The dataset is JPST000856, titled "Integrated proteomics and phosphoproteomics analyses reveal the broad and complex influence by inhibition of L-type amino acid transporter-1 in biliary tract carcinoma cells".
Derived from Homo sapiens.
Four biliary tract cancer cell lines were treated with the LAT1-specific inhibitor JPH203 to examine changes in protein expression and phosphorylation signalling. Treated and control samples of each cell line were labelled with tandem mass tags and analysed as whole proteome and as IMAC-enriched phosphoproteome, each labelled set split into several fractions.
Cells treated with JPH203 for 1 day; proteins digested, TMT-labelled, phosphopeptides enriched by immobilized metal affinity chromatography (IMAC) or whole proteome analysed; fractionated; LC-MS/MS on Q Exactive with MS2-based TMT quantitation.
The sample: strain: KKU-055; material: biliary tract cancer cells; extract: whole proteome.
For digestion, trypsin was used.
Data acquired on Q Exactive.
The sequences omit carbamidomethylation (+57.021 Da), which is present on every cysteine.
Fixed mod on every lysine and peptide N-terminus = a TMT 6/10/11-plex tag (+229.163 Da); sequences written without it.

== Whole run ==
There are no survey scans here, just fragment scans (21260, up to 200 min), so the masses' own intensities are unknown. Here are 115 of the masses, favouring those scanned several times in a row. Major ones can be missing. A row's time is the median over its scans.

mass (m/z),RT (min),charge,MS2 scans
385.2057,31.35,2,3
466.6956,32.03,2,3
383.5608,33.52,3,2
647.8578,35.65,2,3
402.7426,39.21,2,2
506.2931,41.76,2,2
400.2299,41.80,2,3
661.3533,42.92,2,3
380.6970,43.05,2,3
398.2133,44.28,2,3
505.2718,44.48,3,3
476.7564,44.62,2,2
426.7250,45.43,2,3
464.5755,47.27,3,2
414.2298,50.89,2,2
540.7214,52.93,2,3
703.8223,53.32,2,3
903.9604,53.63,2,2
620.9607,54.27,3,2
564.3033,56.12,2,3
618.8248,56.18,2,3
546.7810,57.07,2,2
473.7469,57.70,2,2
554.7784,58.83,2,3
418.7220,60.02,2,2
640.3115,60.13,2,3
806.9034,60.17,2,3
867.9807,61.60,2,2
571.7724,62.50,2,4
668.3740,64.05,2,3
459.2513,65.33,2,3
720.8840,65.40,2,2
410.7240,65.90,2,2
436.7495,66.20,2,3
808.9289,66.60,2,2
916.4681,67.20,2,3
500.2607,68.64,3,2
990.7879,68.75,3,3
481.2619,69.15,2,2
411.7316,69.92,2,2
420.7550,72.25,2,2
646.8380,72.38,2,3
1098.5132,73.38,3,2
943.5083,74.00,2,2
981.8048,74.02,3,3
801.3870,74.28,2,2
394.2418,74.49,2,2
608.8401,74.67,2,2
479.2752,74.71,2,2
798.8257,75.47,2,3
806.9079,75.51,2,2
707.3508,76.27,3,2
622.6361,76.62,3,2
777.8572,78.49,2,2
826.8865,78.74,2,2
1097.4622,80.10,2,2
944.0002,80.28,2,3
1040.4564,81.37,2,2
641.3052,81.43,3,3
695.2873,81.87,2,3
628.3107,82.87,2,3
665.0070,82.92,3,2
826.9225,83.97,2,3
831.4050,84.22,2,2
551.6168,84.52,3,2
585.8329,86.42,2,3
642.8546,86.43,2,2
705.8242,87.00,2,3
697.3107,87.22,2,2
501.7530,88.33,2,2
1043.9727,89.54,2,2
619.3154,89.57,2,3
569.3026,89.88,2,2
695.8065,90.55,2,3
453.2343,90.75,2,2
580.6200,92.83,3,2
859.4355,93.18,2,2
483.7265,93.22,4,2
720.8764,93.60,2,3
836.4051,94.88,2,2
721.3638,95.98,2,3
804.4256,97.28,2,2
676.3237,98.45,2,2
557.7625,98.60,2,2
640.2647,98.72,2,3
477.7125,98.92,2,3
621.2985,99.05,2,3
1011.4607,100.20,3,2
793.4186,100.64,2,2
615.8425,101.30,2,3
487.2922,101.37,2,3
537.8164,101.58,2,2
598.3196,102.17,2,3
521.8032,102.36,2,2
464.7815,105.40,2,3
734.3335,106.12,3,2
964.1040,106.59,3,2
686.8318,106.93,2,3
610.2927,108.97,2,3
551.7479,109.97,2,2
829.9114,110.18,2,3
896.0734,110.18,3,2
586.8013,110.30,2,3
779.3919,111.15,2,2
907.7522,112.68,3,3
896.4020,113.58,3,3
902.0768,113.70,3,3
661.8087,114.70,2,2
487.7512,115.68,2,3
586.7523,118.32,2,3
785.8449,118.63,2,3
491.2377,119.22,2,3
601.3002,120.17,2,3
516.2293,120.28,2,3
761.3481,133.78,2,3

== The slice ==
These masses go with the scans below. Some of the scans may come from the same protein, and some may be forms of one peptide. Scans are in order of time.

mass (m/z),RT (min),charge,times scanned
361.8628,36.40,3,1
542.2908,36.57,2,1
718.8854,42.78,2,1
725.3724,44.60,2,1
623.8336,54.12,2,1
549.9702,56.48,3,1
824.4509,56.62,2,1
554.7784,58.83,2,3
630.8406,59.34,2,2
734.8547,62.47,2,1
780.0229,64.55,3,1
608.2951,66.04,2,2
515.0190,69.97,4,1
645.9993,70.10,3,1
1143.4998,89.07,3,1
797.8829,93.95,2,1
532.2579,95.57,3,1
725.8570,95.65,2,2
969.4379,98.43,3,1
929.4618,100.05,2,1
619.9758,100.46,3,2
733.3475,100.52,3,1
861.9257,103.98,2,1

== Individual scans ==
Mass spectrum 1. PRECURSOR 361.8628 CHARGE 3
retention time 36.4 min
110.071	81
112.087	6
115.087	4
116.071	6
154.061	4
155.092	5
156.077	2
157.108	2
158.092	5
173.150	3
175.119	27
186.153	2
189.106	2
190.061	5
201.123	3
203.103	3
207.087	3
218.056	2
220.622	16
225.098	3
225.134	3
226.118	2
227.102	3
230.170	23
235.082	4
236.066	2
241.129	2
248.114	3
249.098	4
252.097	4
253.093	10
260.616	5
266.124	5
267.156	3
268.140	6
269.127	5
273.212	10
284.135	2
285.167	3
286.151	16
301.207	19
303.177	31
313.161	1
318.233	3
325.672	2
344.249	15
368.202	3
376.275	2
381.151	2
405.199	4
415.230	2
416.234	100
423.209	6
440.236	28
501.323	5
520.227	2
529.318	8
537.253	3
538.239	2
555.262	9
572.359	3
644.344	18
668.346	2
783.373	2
Peptide call: ADLDHQR
Match confidence: 0.99
Peak assignments: 110.071 is H immonium, 112.087 is R-NH3 immonium, 157.108 is y1-H2O, 158.092 is y1-NH3, 175.119 is y1, 220.622 is y3 2+, 225.098 is internal DH-CO, 230.170 is intact tag, 253.093 is internal DH, 266.124 is internal HQ, 269.127 is y4-H2O 2+, 273.212 is a1, 285.167 is y2-H2O, 286.151 is y2-NH3, 301.207 is b1, 303.177 is y2, 325.672 is y5-H2O 2+, 381.151 is internal DHQ, 416.234 is b2, 423.209 is y3-NH3, 440.236 is y3, 501.323 is a3, 529.318 is b3, 537.253 is y4-H2O, 538.239 is y4-NH3, 555.262 is y4, 644.344 is b4, 668.346 is y5, 783.373 is y6

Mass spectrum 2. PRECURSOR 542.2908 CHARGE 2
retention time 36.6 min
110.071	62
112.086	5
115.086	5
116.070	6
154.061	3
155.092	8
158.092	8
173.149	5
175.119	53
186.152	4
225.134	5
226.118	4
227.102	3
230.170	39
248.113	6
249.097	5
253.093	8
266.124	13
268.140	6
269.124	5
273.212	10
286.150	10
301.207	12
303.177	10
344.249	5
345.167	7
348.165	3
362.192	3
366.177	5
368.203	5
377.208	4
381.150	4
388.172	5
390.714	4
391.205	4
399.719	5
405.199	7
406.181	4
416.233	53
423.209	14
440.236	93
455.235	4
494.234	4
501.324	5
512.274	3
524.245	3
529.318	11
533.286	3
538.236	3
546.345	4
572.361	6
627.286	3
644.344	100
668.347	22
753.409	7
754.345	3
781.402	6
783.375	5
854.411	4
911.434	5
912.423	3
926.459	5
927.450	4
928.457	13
The same neutral mass as scan 1, at another charge and at about the same time. Shared peaks include that scan's b2, b3, b4, y1, y2, y3, y5 and y6.
Peptide call: ADLDHQR
Match confidence: 0.99
Peak assignments: 110.071 is H immonium, 112.086 is R-NH3 immonium, 158.092 is y1-NH3, 175.119 is y1, 230.170 is intact tag, 253.093 is internal DH, 266.124 is internal HQ, 273.212 is a1, 286.150 is y2-NH3, 301.207 is b1, 303.177 is y2, 366.177 is internal LDH, 381.150 is internal DHQ, 391.205 is b5 2+, 416.233 is b2, 423.209 is y3-NH3, 440.236 is y3, 455.235 is b6 2+, 494.234 is internal LDHQ, 501.324 is a3, 529.318 is b3, 533.286 is prec-H2O 2+, 538.236 is y4-NH3, 644.344 is b4, 668.347 is y5, 753.409 is a5, 781.402 is b5, 783.375 is y6

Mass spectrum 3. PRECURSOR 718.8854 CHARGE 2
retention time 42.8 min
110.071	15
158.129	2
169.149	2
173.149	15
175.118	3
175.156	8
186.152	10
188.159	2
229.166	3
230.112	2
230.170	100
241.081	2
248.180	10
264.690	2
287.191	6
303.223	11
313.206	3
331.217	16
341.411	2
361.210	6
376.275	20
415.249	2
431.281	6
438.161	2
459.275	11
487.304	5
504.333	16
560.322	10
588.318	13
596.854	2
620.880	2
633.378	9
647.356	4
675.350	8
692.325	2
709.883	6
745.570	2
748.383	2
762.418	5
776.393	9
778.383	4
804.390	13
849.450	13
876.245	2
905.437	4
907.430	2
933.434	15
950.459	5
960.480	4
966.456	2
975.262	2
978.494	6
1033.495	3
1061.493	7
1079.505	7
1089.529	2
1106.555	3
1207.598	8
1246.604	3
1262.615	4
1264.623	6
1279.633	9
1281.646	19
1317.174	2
Peptide call: TQESEEQK
Match confidence: 0.99
Peak assignments: 230.170 is intact tag, 303.223 is a1, 331.217 is b1, 376.275 is y1, 431.281 is a2, 459.275 is b2, 487.304 is y2-NH3, 504.333 is y2, 560.322 is a3, 588.318 is b3, 633.378 is y3, 647.356 is a4, 675.350 is b4, 709.883 is prec-H2O 2+, 762.418 is y4, 776.393 is a5, 804.390 is b5, 849.450 is y5, 905.437 is a6, 933.434 is b6, 960.480 is y6-H2O, 978.494 is y6, 1033.495 is a7, 1061.493 is b7, 1089.529 is y7-NH3, 1106.555 is y7

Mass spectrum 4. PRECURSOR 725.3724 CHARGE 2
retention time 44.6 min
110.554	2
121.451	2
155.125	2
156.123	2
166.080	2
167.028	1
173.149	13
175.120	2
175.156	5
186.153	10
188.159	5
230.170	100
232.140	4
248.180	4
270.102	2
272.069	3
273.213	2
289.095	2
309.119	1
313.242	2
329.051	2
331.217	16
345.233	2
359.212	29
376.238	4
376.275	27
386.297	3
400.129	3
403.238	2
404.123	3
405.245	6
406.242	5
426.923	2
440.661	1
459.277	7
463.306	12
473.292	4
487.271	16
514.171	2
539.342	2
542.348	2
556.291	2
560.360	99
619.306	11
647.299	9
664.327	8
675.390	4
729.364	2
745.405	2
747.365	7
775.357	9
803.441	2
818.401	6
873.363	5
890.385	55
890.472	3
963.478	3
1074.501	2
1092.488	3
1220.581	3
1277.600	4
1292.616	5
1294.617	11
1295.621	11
Peptide call: EQCQDPSK
Match confidence: 0.99
Peak assignments: 230.170 is intact tag, 289.095 is internal QC, 331.217 is a1, 359.212 is b1, 376.275 is y1, 404.123 is internal CQD, 459.277 is a2, 463.306 is y2, 487.271 is b2, 542.348 is y3-H2O, 560.360 is y3, 619.306 is a3, 647.299 is b3, 675.390 is y4, 747.365 is a4, 775.357 is b4, 803.441 is y5, 873.363 is b5-NH3, 890.385 is b5, 963.478 is y6, 1074.501 is y7-NH3

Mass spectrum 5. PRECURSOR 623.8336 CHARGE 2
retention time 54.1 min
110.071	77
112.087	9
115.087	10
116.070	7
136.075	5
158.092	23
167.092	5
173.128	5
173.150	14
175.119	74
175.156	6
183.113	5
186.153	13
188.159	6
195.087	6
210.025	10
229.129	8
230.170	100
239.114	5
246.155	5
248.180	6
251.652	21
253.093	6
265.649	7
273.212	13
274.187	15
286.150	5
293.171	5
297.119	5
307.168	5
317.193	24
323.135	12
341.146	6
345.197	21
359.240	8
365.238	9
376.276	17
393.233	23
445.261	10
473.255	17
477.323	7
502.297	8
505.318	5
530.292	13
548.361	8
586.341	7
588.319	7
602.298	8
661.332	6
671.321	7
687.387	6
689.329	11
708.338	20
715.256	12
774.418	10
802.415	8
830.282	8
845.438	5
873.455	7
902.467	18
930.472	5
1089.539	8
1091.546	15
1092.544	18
Peptide call: DGAESLAAQR
Match confidence: 0.99
Peak assignments: 112.087 is R-NH3 immonium, 158.092 is y1-NH3, 175.119 is y1, 230.170 is intact tag, 286.150 is y2-NH3, 345.197 is b1, 445.261 is a3, 473.255 is b3, 602.298 is b4, 661.332 is a5, 671.321 is b5-H2O, 689.329 is b5, 774.418 is a6, 802.415 is b6, 873.455 is b7, 902.467 is y9

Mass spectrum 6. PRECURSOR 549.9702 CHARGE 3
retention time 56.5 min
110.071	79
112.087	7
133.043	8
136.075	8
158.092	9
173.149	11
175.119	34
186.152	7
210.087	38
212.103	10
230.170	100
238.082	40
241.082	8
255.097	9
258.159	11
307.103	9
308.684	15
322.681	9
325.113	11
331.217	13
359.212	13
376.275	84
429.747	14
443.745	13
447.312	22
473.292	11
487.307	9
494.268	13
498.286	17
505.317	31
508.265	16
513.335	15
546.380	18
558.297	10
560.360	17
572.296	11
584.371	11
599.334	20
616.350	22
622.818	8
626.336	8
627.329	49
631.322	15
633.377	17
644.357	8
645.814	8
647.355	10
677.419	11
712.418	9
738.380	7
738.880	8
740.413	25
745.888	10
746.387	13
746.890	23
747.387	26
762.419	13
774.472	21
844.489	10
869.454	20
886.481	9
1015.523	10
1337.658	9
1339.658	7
Peptide call: ERELEEQEK
Match confidence: 0.99
Peak assignments: 112.087 is R-NH3 immonium, 230.170 is intact tag, 258.159 is b2 2+, 322.681 is b3 2+, 331.217 is a1, 359.212 is b1, 376.275 is y1, 443.745 is b5 2+, 487.307 is y2-H2O, 498.286 is b2-NH3, 505.317 is y2, 508.265 is b6 2+, 558.297 is y7-H2O 2+, 572.296 is b7 2+, 627.329 is b3-NH3, 633.377 is y3, 644.357 is b3, 740.413 is b4-NH3, 762.419 is y4, 869.454 is b5-NH3, 886.481 is b5, 1015.523 is b6

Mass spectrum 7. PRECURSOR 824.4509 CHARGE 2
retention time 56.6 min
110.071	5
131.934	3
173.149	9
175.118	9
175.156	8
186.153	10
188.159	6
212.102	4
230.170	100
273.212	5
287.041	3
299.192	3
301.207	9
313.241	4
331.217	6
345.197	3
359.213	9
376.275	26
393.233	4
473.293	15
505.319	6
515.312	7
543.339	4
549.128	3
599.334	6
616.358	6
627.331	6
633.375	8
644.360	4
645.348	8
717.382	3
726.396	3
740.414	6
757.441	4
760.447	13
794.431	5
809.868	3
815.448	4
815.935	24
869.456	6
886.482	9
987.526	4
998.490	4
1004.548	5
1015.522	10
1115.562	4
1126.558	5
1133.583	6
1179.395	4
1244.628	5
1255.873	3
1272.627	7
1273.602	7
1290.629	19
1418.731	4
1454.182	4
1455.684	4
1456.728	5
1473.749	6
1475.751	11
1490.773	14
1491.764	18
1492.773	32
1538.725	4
The same neutral mass as scan 6, at another charge and at about the same time. Recurring here: scan 6's b1, b3, b5, b6, y1, y2 and y3.
Peptide call: ERELEEQEK
Match confidence: 0.99
Peak assignments: 230.170 is intact tag, 331.217 is a1, 359.213 is b1, 376.275 is y1, 505.319 is y2, 515.312 is b2, 616.358 is a3, 627.331 is b3-NH3, 633.375 is y3, 644.360 is b3, 645.348 is y8 2+, 740.414 is b4-NH3, 757.441 is b4, 815.448 is prec-H2O 2+, 815.935 is prec-NH3 2+, 869.456 is b5-NH3, 886.482 is b5, 987.526 is y6-NH3, 998.490 is b6-NH3, 1004.548 is y6, 1015.522 is b6, 1115.562 is y7-H2O, 1126.558 is b7-NH3, 1133.583 is y7, 1244.628 is a8, 1272.627 is b8

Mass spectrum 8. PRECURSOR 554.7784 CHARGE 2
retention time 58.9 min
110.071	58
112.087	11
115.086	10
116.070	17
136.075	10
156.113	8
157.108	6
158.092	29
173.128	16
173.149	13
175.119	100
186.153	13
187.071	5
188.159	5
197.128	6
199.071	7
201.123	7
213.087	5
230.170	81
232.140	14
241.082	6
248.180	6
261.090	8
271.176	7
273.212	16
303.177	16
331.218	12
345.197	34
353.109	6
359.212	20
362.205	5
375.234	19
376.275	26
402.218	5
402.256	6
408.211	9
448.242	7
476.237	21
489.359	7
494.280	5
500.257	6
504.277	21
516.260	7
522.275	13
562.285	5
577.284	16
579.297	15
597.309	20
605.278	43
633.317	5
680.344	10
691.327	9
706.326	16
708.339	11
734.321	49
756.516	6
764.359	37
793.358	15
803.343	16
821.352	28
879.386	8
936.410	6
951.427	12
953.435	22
Peptide call: DMEESIR
Match confidence: 0.99
Peak assignments: 112.087 is R-NH3 immonium, 157.108 is y1-H2O, 158.092 is y1-NH3, 173.128 is internal SI-CO, 175.119 is y1, 201.123 is internal SI, 230.170 is intact tag, 261.090 is internal ME, 271.176 is y2-NH3, 345.197 is b1, 375.234 is y3, 448.242 is a2, 476.237 is b2, 504.277 is y4, 577.284 is a3, 605.278 is b3, 633.317 is y5, 706.326 is a4, 734.321 is b4, 764.359 is y6, 793.358 is a5, 803.343 is b5-H2O, 821.352 is b5
Probable co-eluting peptide: EYGEQIDPSTHR (3+, m/z 554.27): 500.257 is y4, 522.275 is b2, 579.297 is b3, 597.309 is y5, 708.339 is b4

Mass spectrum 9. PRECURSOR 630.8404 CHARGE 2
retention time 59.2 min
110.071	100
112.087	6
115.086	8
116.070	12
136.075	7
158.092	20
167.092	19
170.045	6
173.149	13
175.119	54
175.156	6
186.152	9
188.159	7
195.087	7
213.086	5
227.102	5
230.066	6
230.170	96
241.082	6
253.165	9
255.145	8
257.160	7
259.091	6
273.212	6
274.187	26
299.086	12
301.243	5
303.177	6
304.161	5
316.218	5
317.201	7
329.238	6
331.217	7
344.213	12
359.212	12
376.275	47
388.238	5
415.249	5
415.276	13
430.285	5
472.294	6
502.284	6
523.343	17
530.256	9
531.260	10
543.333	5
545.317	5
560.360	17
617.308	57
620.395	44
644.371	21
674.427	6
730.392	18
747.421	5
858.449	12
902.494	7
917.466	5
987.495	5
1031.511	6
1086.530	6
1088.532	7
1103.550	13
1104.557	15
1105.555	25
Peptide call: NASDLQEVR
Match confidence: 0.99
Peak assignments: 112.087 is R-NH3 immonium, 158.092 is y1-NH3, 175.119 is y1, 230.170 is intact tag, 257.160 is y2-NH3, 274.187 is y2, 316.218 is a1, 344.213 is b1, 415.249 is b2, 502.284 is b3, 617.308 is b4, 644.371 is y5, 730.392 is b5, 858.449 is b6, 917.466 is y8, 987.495 is b7

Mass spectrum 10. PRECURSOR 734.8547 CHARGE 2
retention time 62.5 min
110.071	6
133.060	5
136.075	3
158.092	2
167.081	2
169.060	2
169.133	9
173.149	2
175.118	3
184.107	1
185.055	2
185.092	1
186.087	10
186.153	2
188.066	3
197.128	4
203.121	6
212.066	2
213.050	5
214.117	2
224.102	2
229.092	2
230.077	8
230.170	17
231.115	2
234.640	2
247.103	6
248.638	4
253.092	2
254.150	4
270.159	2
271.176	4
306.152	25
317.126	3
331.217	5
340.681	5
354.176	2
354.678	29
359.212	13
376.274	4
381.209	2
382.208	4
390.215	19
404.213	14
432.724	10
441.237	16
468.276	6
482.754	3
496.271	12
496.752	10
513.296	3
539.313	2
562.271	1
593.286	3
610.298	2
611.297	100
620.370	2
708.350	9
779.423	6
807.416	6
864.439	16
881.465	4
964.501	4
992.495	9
Peptide call: EHDPVGQMVNN
Match confidence: 0.99
Peak assignments: 110.071 is H immonium, 133.060 is y1, 158.092 is internal GQ-CO, 169.133 is internal PV-CO, 186.087 is internal GQ, 197.128 is internal PV, 203.121 is internal MV-CO, 214.117 is internal VN, 229.092 is y2-H2O, 230.077 is y2-NH3, 230.170 is intact tag, 231.115 is internal MV, 247.103 is y2, 253.092 is internal HD, 254.150 is internal PVG, 317.126 is internal GQM, 331.217 is a1, 359.212 is b1, 382.208 is internal PVGQ, 404.213 is b5 2+, 432.724 is b6 2+, 468.276 is a2, 496.271 is b2, 496.752 is b7 2+, 562.271 is b8 2+, 593.286 is b3-H2O, 611.297 is b3, 708.350 is b4, 779.423 is a5, 807.416 is b5, 864.439 is b6, 964.501 is a7, 992.495 is b7

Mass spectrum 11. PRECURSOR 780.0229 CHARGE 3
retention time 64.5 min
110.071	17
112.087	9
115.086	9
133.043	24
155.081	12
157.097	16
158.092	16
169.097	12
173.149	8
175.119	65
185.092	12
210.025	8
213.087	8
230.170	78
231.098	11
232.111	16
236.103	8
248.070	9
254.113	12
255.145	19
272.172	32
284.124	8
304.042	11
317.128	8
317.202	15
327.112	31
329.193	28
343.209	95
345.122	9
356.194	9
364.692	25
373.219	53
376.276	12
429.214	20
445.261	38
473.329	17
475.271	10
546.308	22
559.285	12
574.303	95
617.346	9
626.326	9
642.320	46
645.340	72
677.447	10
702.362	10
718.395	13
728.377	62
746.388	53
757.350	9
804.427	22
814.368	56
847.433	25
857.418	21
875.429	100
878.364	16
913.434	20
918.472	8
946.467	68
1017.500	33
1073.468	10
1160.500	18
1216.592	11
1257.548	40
Peptide call: SQEATEAAPSCVGDM[+15.9949]ADTPR
Match confidence: 0.99
Peak assignments: 112.087 is R-NH3 immonium, 133.043 is C(cam) immonium, 157.097 is internal VG, 158.092 is y1-NH3, 169.097 is internal AP, 175.119 is y1, 185.092 is internal PS, 213.087 is internal TE-H2O, 230.170 is intact tag, 231.098 is internal TE, 248.070 is internal SC, 255.145 is y2-NH3, 272.172 is y2, 317.128 is internal CVG, 317.202 is b1, 327.112 is internal PSC-H2O, 345.122 is internal PSC, 356.194 is y3-NH3, 373.219 is y3, 445.261 is b2, 546.308 is a3, 559.285 is y5, 574.303 is b3, 617.346 is a4, 642.320 is y6-CH4SO, 645.340 is b4, 718.395 is a5, 728.377 is b5-H2O, 746.388 is b5, 757.350 is y7-CH4SO, 814.368 is y8-CH4SO, 847.433 is a6, 857.418 is b6-H2O, 875.429 is b6, 878.364 is y8, 913.434 is y9-CH4SO, 918.472 is a7, 946.467 is b7, 1017.500 is b8, 1073.468 is y10-CH4SO, 1160.500 is y11-CH4SO, 1257.548 is y12-CH4SO

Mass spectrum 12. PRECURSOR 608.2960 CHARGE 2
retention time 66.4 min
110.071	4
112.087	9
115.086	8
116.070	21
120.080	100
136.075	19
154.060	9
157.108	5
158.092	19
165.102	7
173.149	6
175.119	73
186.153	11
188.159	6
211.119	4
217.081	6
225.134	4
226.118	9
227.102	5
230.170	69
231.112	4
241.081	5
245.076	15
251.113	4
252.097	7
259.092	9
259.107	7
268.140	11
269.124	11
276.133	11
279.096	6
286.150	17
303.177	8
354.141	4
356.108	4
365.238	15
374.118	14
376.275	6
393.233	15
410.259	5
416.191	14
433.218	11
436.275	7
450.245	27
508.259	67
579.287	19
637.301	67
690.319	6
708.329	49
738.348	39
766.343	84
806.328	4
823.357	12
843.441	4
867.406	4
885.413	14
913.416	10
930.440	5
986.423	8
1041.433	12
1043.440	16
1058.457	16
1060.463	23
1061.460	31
Peptide call: YDEEFQR
Match confidence: 0.99
Peak assignments: 112.087 is R-NH3 immonium, 120.080 is F immonium, 136.075 is Y immonium, 157.108 is y1-H2O, 158.092 is y1-NH3, 175.119 is y1, 217.081 is internal DE-CO, 230.170 is intact tag, 241.081 is internal EE-H2O, 245.076 is internal DE, 259.092 is internal EE, 276.133 is internal FQ, 286.150 is y2-NH3, 303.177 is y2, 356.108 is internal DEE-H2O, 365.238 is a1, 374.118 is internal DEE, 393.233 is b1, 433.218 is y3-NH3, 450.245 is y3, 508.259 is b2, 579.287 is y4, 637.301 is b3, 690.319 is y5-H2O, 708.329 is y5, 738.348 is a4, 766.343 is b4, 806.328 is y6-NH3, 823.357 is y6, 885.413 is a5, 913.416 is b5

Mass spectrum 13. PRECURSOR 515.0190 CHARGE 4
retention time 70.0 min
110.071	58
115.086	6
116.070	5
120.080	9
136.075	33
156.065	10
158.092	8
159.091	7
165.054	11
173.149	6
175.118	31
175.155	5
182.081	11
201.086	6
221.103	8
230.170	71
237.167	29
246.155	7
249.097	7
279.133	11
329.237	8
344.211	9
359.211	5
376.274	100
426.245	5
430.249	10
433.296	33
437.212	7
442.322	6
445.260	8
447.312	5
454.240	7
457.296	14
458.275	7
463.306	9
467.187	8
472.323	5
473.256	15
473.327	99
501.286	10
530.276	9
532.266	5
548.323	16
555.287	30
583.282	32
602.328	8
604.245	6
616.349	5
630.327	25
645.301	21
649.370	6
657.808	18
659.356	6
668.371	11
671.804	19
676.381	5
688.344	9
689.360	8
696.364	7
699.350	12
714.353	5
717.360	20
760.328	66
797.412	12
Peptide call: GGEGDDPAREELEPK
Match confidence: 0.99
Peak assignments: 230.170 is intact tag, 237.167 is y2 2+, 344.211 is b2, 376.274 is y1, 445.260 is a3, 454.240 is internal PARE, 473.256 is b3, 473.327 is y2, 530.276 is b4, 583.282 is internal PAREE, 645.301 is b5, 649.370 is y9 2+, 671.804 is b11 2+, 696.364 is internal PAREEL, 760.328 is b6

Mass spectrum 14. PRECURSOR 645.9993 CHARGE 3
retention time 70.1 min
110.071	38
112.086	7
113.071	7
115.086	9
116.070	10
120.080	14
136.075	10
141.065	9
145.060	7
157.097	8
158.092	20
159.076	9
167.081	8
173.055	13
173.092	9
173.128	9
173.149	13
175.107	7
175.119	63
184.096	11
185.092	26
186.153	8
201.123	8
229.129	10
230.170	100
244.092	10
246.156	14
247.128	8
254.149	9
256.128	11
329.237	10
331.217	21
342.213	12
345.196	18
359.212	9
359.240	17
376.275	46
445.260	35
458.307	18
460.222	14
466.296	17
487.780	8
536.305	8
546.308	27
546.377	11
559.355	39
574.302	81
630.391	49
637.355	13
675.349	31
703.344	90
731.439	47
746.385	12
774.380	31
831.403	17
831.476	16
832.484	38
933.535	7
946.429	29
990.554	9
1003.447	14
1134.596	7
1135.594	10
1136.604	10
Peptide call: TNEEAGDGTTTATVLAR
Match confidence: 0.99
Peak assignments: 112.086 is R-NH3 immonium, 141.065 is internal GT-H2O, 145.060 is internal GD-CO, 158.092 is y1-NH3, 159.076 is internal GT, 173.055 is internal GD, 173.092 is internal TA, 173.128 is internal TV-CO, 175.119 is y1, 201.123 is internal TV, 229.129 is y2-NH3, 230.170 is intact tag, 244.092 is internal NE, 246.156 is y2, 331.217 is b1, 342.213 is y3-NH3, 359.240 is y3, 445.260 is b2, 458.307 is y4, 546.308 is a3, 559.355 is y5, 574.302 is b3, 630.391 is y6, 675.349 is a4, 703.344 is b4, 731.439 is y7, 746.385 is a5, 774.380 is b5, 831.403 is b6, 832.484 is y8, 933.535 is y9, 946.429 is b7, 990.554 is y10, 1003.447 is b8

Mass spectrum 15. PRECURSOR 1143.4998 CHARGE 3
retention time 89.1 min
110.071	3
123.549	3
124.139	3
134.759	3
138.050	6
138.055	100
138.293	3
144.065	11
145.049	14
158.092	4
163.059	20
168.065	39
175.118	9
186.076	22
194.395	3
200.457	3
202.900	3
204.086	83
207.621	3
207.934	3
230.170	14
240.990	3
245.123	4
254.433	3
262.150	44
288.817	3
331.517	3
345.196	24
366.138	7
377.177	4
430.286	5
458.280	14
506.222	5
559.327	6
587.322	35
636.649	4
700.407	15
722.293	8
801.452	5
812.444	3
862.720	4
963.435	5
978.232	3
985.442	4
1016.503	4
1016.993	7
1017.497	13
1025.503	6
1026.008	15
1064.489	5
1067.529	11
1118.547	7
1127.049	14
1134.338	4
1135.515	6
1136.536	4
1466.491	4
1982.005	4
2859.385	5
Peptide call: DLEITN[+1378.4757]ATLQSEEDSR
Match confidence: 0.90
Peak assignments: 138.055 is HexNAc fragment oxonium, 144.065 is HexNAc fragment oxonium, 158.092 is y1-NH3, 168.065 is HexNAc-2H2O oxonium, 175.118 is y1, 186.076 is HexNAc-H2O oxonium, 204.086 is HexNAc oxonium, 230.170 is intact tag, 245.123 is y2-NH3, 262.150 is y2, 345.196 is b1, 366.138 is HexHexNAc oxonium, 377.177 is y3, 430.286 is a2, 458.280 is b2, 506.222 is y4, 559.327 is a3, 587.322 is b3, 700.407 is b4, 722.293 is y6, 801.452 is b5, 963.435 is y8, 1025.503 is Y0 2+, 1064.489 is y9, 1127.049 is Y1 2+, 1135.515 is y10

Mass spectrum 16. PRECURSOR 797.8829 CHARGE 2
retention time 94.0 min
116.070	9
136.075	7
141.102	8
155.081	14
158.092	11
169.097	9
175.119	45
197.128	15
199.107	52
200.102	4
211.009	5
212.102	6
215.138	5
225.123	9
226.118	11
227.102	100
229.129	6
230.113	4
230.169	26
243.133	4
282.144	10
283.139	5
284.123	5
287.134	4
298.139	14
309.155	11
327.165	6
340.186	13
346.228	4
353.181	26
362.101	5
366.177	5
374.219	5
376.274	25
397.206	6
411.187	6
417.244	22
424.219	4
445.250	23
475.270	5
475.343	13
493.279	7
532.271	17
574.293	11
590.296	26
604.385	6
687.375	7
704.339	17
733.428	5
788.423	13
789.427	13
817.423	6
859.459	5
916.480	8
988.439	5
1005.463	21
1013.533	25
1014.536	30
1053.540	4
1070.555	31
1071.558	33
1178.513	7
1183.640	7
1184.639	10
Peptide call: GSTDNLMDDIER
Match confidence: 0.99
Peak assignments: 158.092 is y1-NH3, 175.119 is y1, 230.169 is intact tag, 287.134 is y2-NH3, 346.228 is a2, 362.101 is internal MDD, 374.219 is b2, 417.244 is y3, 475.270 is b3, 532.271 is y4, 590.296 is b4, 704.339 is b5, 789.427 is a6, 817.423 is b6, 988.439 is y8-NH3, 1005.463 is y8, 1178.513 is b9

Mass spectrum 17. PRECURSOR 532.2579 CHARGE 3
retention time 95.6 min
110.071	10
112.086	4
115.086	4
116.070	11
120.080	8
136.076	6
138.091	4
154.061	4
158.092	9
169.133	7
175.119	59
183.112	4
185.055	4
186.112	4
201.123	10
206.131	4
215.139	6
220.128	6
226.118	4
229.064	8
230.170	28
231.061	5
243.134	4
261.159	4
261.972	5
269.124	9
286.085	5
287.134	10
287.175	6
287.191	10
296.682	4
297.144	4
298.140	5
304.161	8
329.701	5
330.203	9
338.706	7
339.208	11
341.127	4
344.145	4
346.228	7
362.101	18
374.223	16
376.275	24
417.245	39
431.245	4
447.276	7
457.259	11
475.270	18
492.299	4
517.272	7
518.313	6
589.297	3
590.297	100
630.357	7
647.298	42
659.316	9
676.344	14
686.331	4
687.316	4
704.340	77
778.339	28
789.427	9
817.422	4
The same neutral mass as scan 16, in a different charge state, but 2 min later. Shared peaks include scan 16's b2, b3, b4, b5, b6, y1 and y3.
Peptide call: GSTDNLMDDIER
Match confidence: 0.99
Peak assignments: 112.086 is R-NH3 immonium, 158.092 is y1-NH3, 175.119 is y1, 215.139 is internal IE-CO, 230.170 is intact tag, 231.061 is internal DD, 243.134 is internal IE, 287.134 is y2-NH3, 287.191 is b1, 304.161 is y2, 344.145 is internal DDI, 346.228 is a2, 362.101 is internal MDD, 374.223 is b2, 417.245 is y3, 447.276 is a3, 457.259 is b3-H2O, 475.270 is b3, 590.297 is b4, 647.298 is y5, 676.344 is a5, 686.331 is b5-H2O, 687.316 is b5-NH3, 704.340 is b5, 778.339 is y6, 789.427 is a6, 817.422 is b6

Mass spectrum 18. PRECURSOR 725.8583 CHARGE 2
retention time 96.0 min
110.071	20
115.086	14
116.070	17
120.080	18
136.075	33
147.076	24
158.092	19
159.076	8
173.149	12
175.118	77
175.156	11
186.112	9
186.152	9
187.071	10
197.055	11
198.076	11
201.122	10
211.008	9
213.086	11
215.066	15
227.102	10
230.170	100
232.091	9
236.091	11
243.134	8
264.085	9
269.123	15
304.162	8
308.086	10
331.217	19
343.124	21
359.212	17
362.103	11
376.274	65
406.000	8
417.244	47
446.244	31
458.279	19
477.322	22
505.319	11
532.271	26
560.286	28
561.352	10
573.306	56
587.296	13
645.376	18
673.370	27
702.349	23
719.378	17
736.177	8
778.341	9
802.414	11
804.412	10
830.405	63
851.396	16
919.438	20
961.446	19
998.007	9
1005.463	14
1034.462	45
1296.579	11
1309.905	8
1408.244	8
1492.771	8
Compared with scan 16, the neutral mass is about 144.05 Da lighter. Shared peaks include that scan's y1, y3, y4 and y8. Shifted by that mass: scan 16's b3 to 331.217 (b1 here), b4 to 446.244 (b2 here), b5 to 560.286 (b3 here), b6 to 673.370 (b4 here), b9 to 1034.462 (b7 here).
Peptide call: TDNLMDDIER
Match confidence: 0.99
Peak assignments: 158.092 is y1-NH3, 175.118 is y1, 230.170 is intact tag, 304.162 is y2, 331.217 is b1, 362.103 is internal MDD, 417.244 is y3, 446.244 is b2, 532.271 is y4, 560.286 is b3, 645.376 is a4, 673.370 is b4, 778.341 is y6, 804.412 is b5, 919.438 is b6, 1005.463 is y8, 1034.462 is b7

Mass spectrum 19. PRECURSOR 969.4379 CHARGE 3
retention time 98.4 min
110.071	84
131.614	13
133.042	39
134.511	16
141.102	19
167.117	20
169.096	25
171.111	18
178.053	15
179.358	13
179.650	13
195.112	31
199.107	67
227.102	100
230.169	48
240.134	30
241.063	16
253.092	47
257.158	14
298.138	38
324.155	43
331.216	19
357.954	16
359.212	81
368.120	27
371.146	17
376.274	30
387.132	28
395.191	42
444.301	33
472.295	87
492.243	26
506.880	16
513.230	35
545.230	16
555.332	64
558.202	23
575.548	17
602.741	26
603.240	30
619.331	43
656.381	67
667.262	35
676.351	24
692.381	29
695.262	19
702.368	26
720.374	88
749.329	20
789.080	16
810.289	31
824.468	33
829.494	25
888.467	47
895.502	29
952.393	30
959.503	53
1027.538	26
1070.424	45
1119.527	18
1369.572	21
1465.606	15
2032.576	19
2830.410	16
Peptide call: ELM[+15.9949]TPAACPEPPPEAPTEDDHDEL
Match confidence: 0.90
Peak assignments: 110.071 is H immonium, 133.042 is C(cam) immonium, 230.169 is intact tag, 240.134 is internal PAA, 298.138 is internal PEA, 324.155 is internal PEP, 331.216 is a1, 359.212 is b1, 368.120 is internal DDH, 387.132 is internal CPE, 395.191 is internal PPEA, 444.301 is a2, 472.295 is b2, 492.243 is internal PPPEA, 513.230 is y4, 555.332 is b3-CH4SO, 558.202 is internal PTEDD, 619.331 is b3, 656.381 is b4-CH4SO, 692.381 is a4, 695.262 is internal PTEDDH, 702.368 is b4-H2O, 720.374 is b4, 824.468 is b6-CH4SO, 888.467 is b6, 895.502 is b7-CH4SO, 959.503 is b7, 1070.424 is y9, 1119.527 is b8

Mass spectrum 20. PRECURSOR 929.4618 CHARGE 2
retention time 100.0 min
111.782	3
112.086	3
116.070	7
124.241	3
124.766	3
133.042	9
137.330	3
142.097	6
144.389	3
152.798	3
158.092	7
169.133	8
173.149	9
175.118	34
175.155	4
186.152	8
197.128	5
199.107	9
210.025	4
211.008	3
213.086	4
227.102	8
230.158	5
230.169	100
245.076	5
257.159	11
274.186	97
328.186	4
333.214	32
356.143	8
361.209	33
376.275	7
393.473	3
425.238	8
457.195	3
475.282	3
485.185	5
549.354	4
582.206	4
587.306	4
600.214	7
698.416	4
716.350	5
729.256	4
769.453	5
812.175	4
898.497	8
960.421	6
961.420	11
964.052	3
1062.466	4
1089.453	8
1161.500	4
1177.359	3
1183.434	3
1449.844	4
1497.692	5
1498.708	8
Peptide call: MPEEEDEAPVLDVR
Match confidence: 0.99
Peak assignments: 112.086 is R-NH3 immonium, 158.092 is y1-NH3, 169.133 is internal PV-CO, 175.118 is y1, 197.128 is internal PV, 199.107 is internal PE-CO, 227.102 is internal PE, 230.169 is intact tag, 245.076 is internal ED, 257.159 is y2-NH3, 274.186 is y2, 328.186 is internal VLD, 333.214 is a1, 356.143 is internal PEE, 361.209 is b1, 425.238 is internal PVLD, 485.185 is internal PEEE, 587.306 is b3, 600.214 is internal PEEED, 698.416 is y6, 716.350 is b4, 729.256 is internal PEEEDE, 769.453 is y7, 898.497 is y8, 960.421 is b6, 1089.453 is b7, 1497.692 is y13, 1498.708 is y13 iso1

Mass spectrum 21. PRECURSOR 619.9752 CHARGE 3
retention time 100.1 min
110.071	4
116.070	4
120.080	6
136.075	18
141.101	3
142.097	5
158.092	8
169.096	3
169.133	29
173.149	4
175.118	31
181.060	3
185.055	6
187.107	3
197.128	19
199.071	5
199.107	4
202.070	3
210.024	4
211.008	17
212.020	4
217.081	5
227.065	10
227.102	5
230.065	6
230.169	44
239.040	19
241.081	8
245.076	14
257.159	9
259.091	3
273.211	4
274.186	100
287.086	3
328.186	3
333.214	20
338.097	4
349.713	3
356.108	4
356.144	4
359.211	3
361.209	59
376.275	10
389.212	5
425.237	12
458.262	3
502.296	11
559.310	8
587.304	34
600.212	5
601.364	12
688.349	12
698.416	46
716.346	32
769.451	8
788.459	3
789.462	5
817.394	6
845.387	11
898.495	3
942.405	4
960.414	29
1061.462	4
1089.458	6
Same neutral mass as scan 20, in a different charge state and at about the same time. The peaks in common include scan 20's b4, b6, b7, y1, y2, y6, y7 and y8.
Peptide call: MPEEEDEAPVLDVR
Match confidence: 0.99
Peak assignments: 141.101 is internal AP-CO, 158.092 is y1-NH3, 169.096 is internal AP, 169.133 is internal PV-CO, 175.118 is y1, 197.128 is internal PV, 199.107 is internal PE-CO, 217.081 is internal ED-CO, 227.065 is internal ED-H2O, 227.102 is internal PE, 230.169 is intact tag, 241.081 is internal EE-H2O, 245.076 is internal ED, 257.159 is y2-NH3, 259.091 is internal EE, 274.186 is y2, 328.186 is internal VLD, 333.214 is a1, 349.713 is y6 2+, 356.144 is internal PEE, 361.209 is b1, 389.212 is y3, 425.237 is internal PVLD, 458.262 is b2, 502.296 is y4, 559.310 is a3, 587.304 is b3, 600.212 is internal PEEED, 601.364 is y5, 688.349 is a4, 698.416 is y6, 716.346 is b4, 769.451 is y7, 817.394 is a5, 845.387 is b5, 898.495 is y8, 942.405 is b6-H2O, 960.414 is b6, 1061.462 is a7, 1089.458 is b7

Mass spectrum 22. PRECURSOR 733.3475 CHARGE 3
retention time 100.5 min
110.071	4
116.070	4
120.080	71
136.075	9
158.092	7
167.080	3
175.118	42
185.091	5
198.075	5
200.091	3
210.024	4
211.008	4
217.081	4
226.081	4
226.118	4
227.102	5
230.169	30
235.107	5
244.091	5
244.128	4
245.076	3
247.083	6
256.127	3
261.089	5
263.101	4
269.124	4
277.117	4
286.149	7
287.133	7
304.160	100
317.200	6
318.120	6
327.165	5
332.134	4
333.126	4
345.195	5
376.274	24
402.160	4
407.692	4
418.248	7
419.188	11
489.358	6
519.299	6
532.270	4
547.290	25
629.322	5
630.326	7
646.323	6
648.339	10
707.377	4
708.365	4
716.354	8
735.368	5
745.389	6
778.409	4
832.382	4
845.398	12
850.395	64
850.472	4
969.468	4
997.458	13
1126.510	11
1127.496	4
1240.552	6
Peptide call: STETSDFENIESPLN[+0.9840]ER
Match confidence: 0.99
Peak assignments: 120.080 is F immonium, 158.092 is y1-NH3, 167.080 is internal SP-H2O, 175.118 is y1, 185.091 is internal SP, 217.081 is internal ES, 226.081 is internal EN-H2O, 230.169 is intact tag, 235.107 is internal DF-CO, 244.091 is internal EN, 245.076 is internal N[+0.9840]E, 263.101 is internal DF, 277.117 is internal FE, 286.149 is y2-H2O, 287.133 is y2-NH3, 304.160 is y2, 317.200 is b1, 402.160 is y3-NH3, 418.248 is b2, 419.188 is y3, 519.299 is a3, 532.270 is y4, 547.290 is b3, 629.322 is y5, 630.326 is b4-H2O, 648.339 is b4, 707.377 is a5, 716.354 is y6, 735.368 is b5, 832.382 is b6-H2O, 845.398 is y7, 850.395 is b6, 969.468 is a7, 997.458 is b7, 1126.510 is b8, 1240.552 is b9

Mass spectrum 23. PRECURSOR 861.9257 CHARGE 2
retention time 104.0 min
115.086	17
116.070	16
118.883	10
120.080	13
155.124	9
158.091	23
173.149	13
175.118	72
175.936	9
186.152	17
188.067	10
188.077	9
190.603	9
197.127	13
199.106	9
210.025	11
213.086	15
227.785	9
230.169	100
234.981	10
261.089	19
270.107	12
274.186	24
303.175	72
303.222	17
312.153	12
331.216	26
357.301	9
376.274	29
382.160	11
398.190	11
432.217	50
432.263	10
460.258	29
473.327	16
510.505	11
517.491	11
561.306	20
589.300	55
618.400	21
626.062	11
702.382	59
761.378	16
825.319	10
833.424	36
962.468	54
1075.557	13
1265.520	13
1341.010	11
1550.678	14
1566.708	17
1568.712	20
Peptide call: TEELMELTDEQR
Match confidence: 0.99
Peak assignments: 158.091 is y1-NH3, 175.118 is y1, 230.169 is intact tag, 261.089 is internal ME, 303.175 is y2, 303.222 is a1, 331.216 is b1, 432.217 is y3, 432.263 is a2, 460.258 is b2, 561.306 is a3, 589.300 is b3, 702.382 is b4, 761.378 is y6, 833.424 is b5, 962.468 is b6, 1075.557 is b7

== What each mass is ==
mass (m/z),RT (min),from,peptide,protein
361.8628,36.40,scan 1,ADLDHQR,RRAS2
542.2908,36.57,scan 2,ADLDHQR,RRAS2
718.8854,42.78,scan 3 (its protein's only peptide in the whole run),TQESEEQK,GLUD2 (rests on one peptide)
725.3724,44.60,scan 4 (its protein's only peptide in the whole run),EQCQDPSK,NCSTN (rests on one peptide)
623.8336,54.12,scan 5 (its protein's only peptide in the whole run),DGAESLAAQR,TXNDC11 (rests on one peptide)
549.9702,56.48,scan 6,ERELEEQEK,USP47
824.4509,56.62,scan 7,ERELEEQEK,USP47
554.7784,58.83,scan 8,DMEESIR,PRKCSH
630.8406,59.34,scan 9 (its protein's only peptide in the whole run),NASDLQEVR,ZZEF1 (rests on one peptide)
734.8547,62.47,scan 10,EHDPVGQMVNN,CSE1L
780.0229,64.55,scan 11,SQEATEAAPSCVGDM[+15.9949]ADTPR,SEPTIN9
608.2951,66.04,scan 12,YDEEFQR,CSE1L
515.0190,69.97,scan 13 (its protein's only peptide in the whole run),GGEGDDPAREELEPK,KDM5C (rests on one peptide)
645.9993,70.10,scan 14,TNEEAGDGTTTATVLAR,HSPD1
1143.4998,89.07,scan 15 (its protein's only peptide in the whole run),DLEITN[+1378.4757]ATLQSEEDSR,ERAP2 (rests on one peptide)
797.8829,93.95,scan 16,GSTDNLMDDIER,CCT8
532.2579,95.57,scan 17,GSTDNLMDDIER,CCT8
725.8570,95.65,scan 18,TDNLMDDIER,CCT8
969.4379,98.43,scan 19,ELM[+15.9949]TPAACPEPPPEAPTEDDHDEL,PRKCSH
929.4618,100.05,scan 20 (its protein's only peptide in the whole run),MPEEEDEAPVLDVR,RCOR1 (rests on one peptide)
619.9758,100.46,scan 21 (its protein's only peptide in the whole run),MPEEEDEAPVLDVR,RCOR1 (rests on one peptide)
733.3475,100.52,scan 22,STETSDFENIESPLN[+0.9840]ER,USP47
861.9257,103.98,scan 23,TEELMELTDEQR,USP47

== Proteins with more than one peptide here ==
- Scans 6, 7, 22 and 23: 3 peptides of Ubiquitin carboxyl-terminal hydrolase 47 (USP47, Q96K76). These scans cover residues 589-597, 899-915 and 1321-1332 of its 1375 residues.
- Scans 8 and 19: 2 peptides of Glucosidase 2 subunit beta (PRKCSH, P14314). These scans cover residues 386-392 and 505-528 of its 528 residues.
- Scans 10 and 12: 2 peptides of Exportin-2 (CSE1L, P55060). These scans cover residues 282-288 and 913-923 of its 971 residues.
- Scans 16, 17 and 18: 2 peptides of T-complex protein 1 subunit theta (CCT8, P50990). These scans cover residues 379-390 of its 548 residues.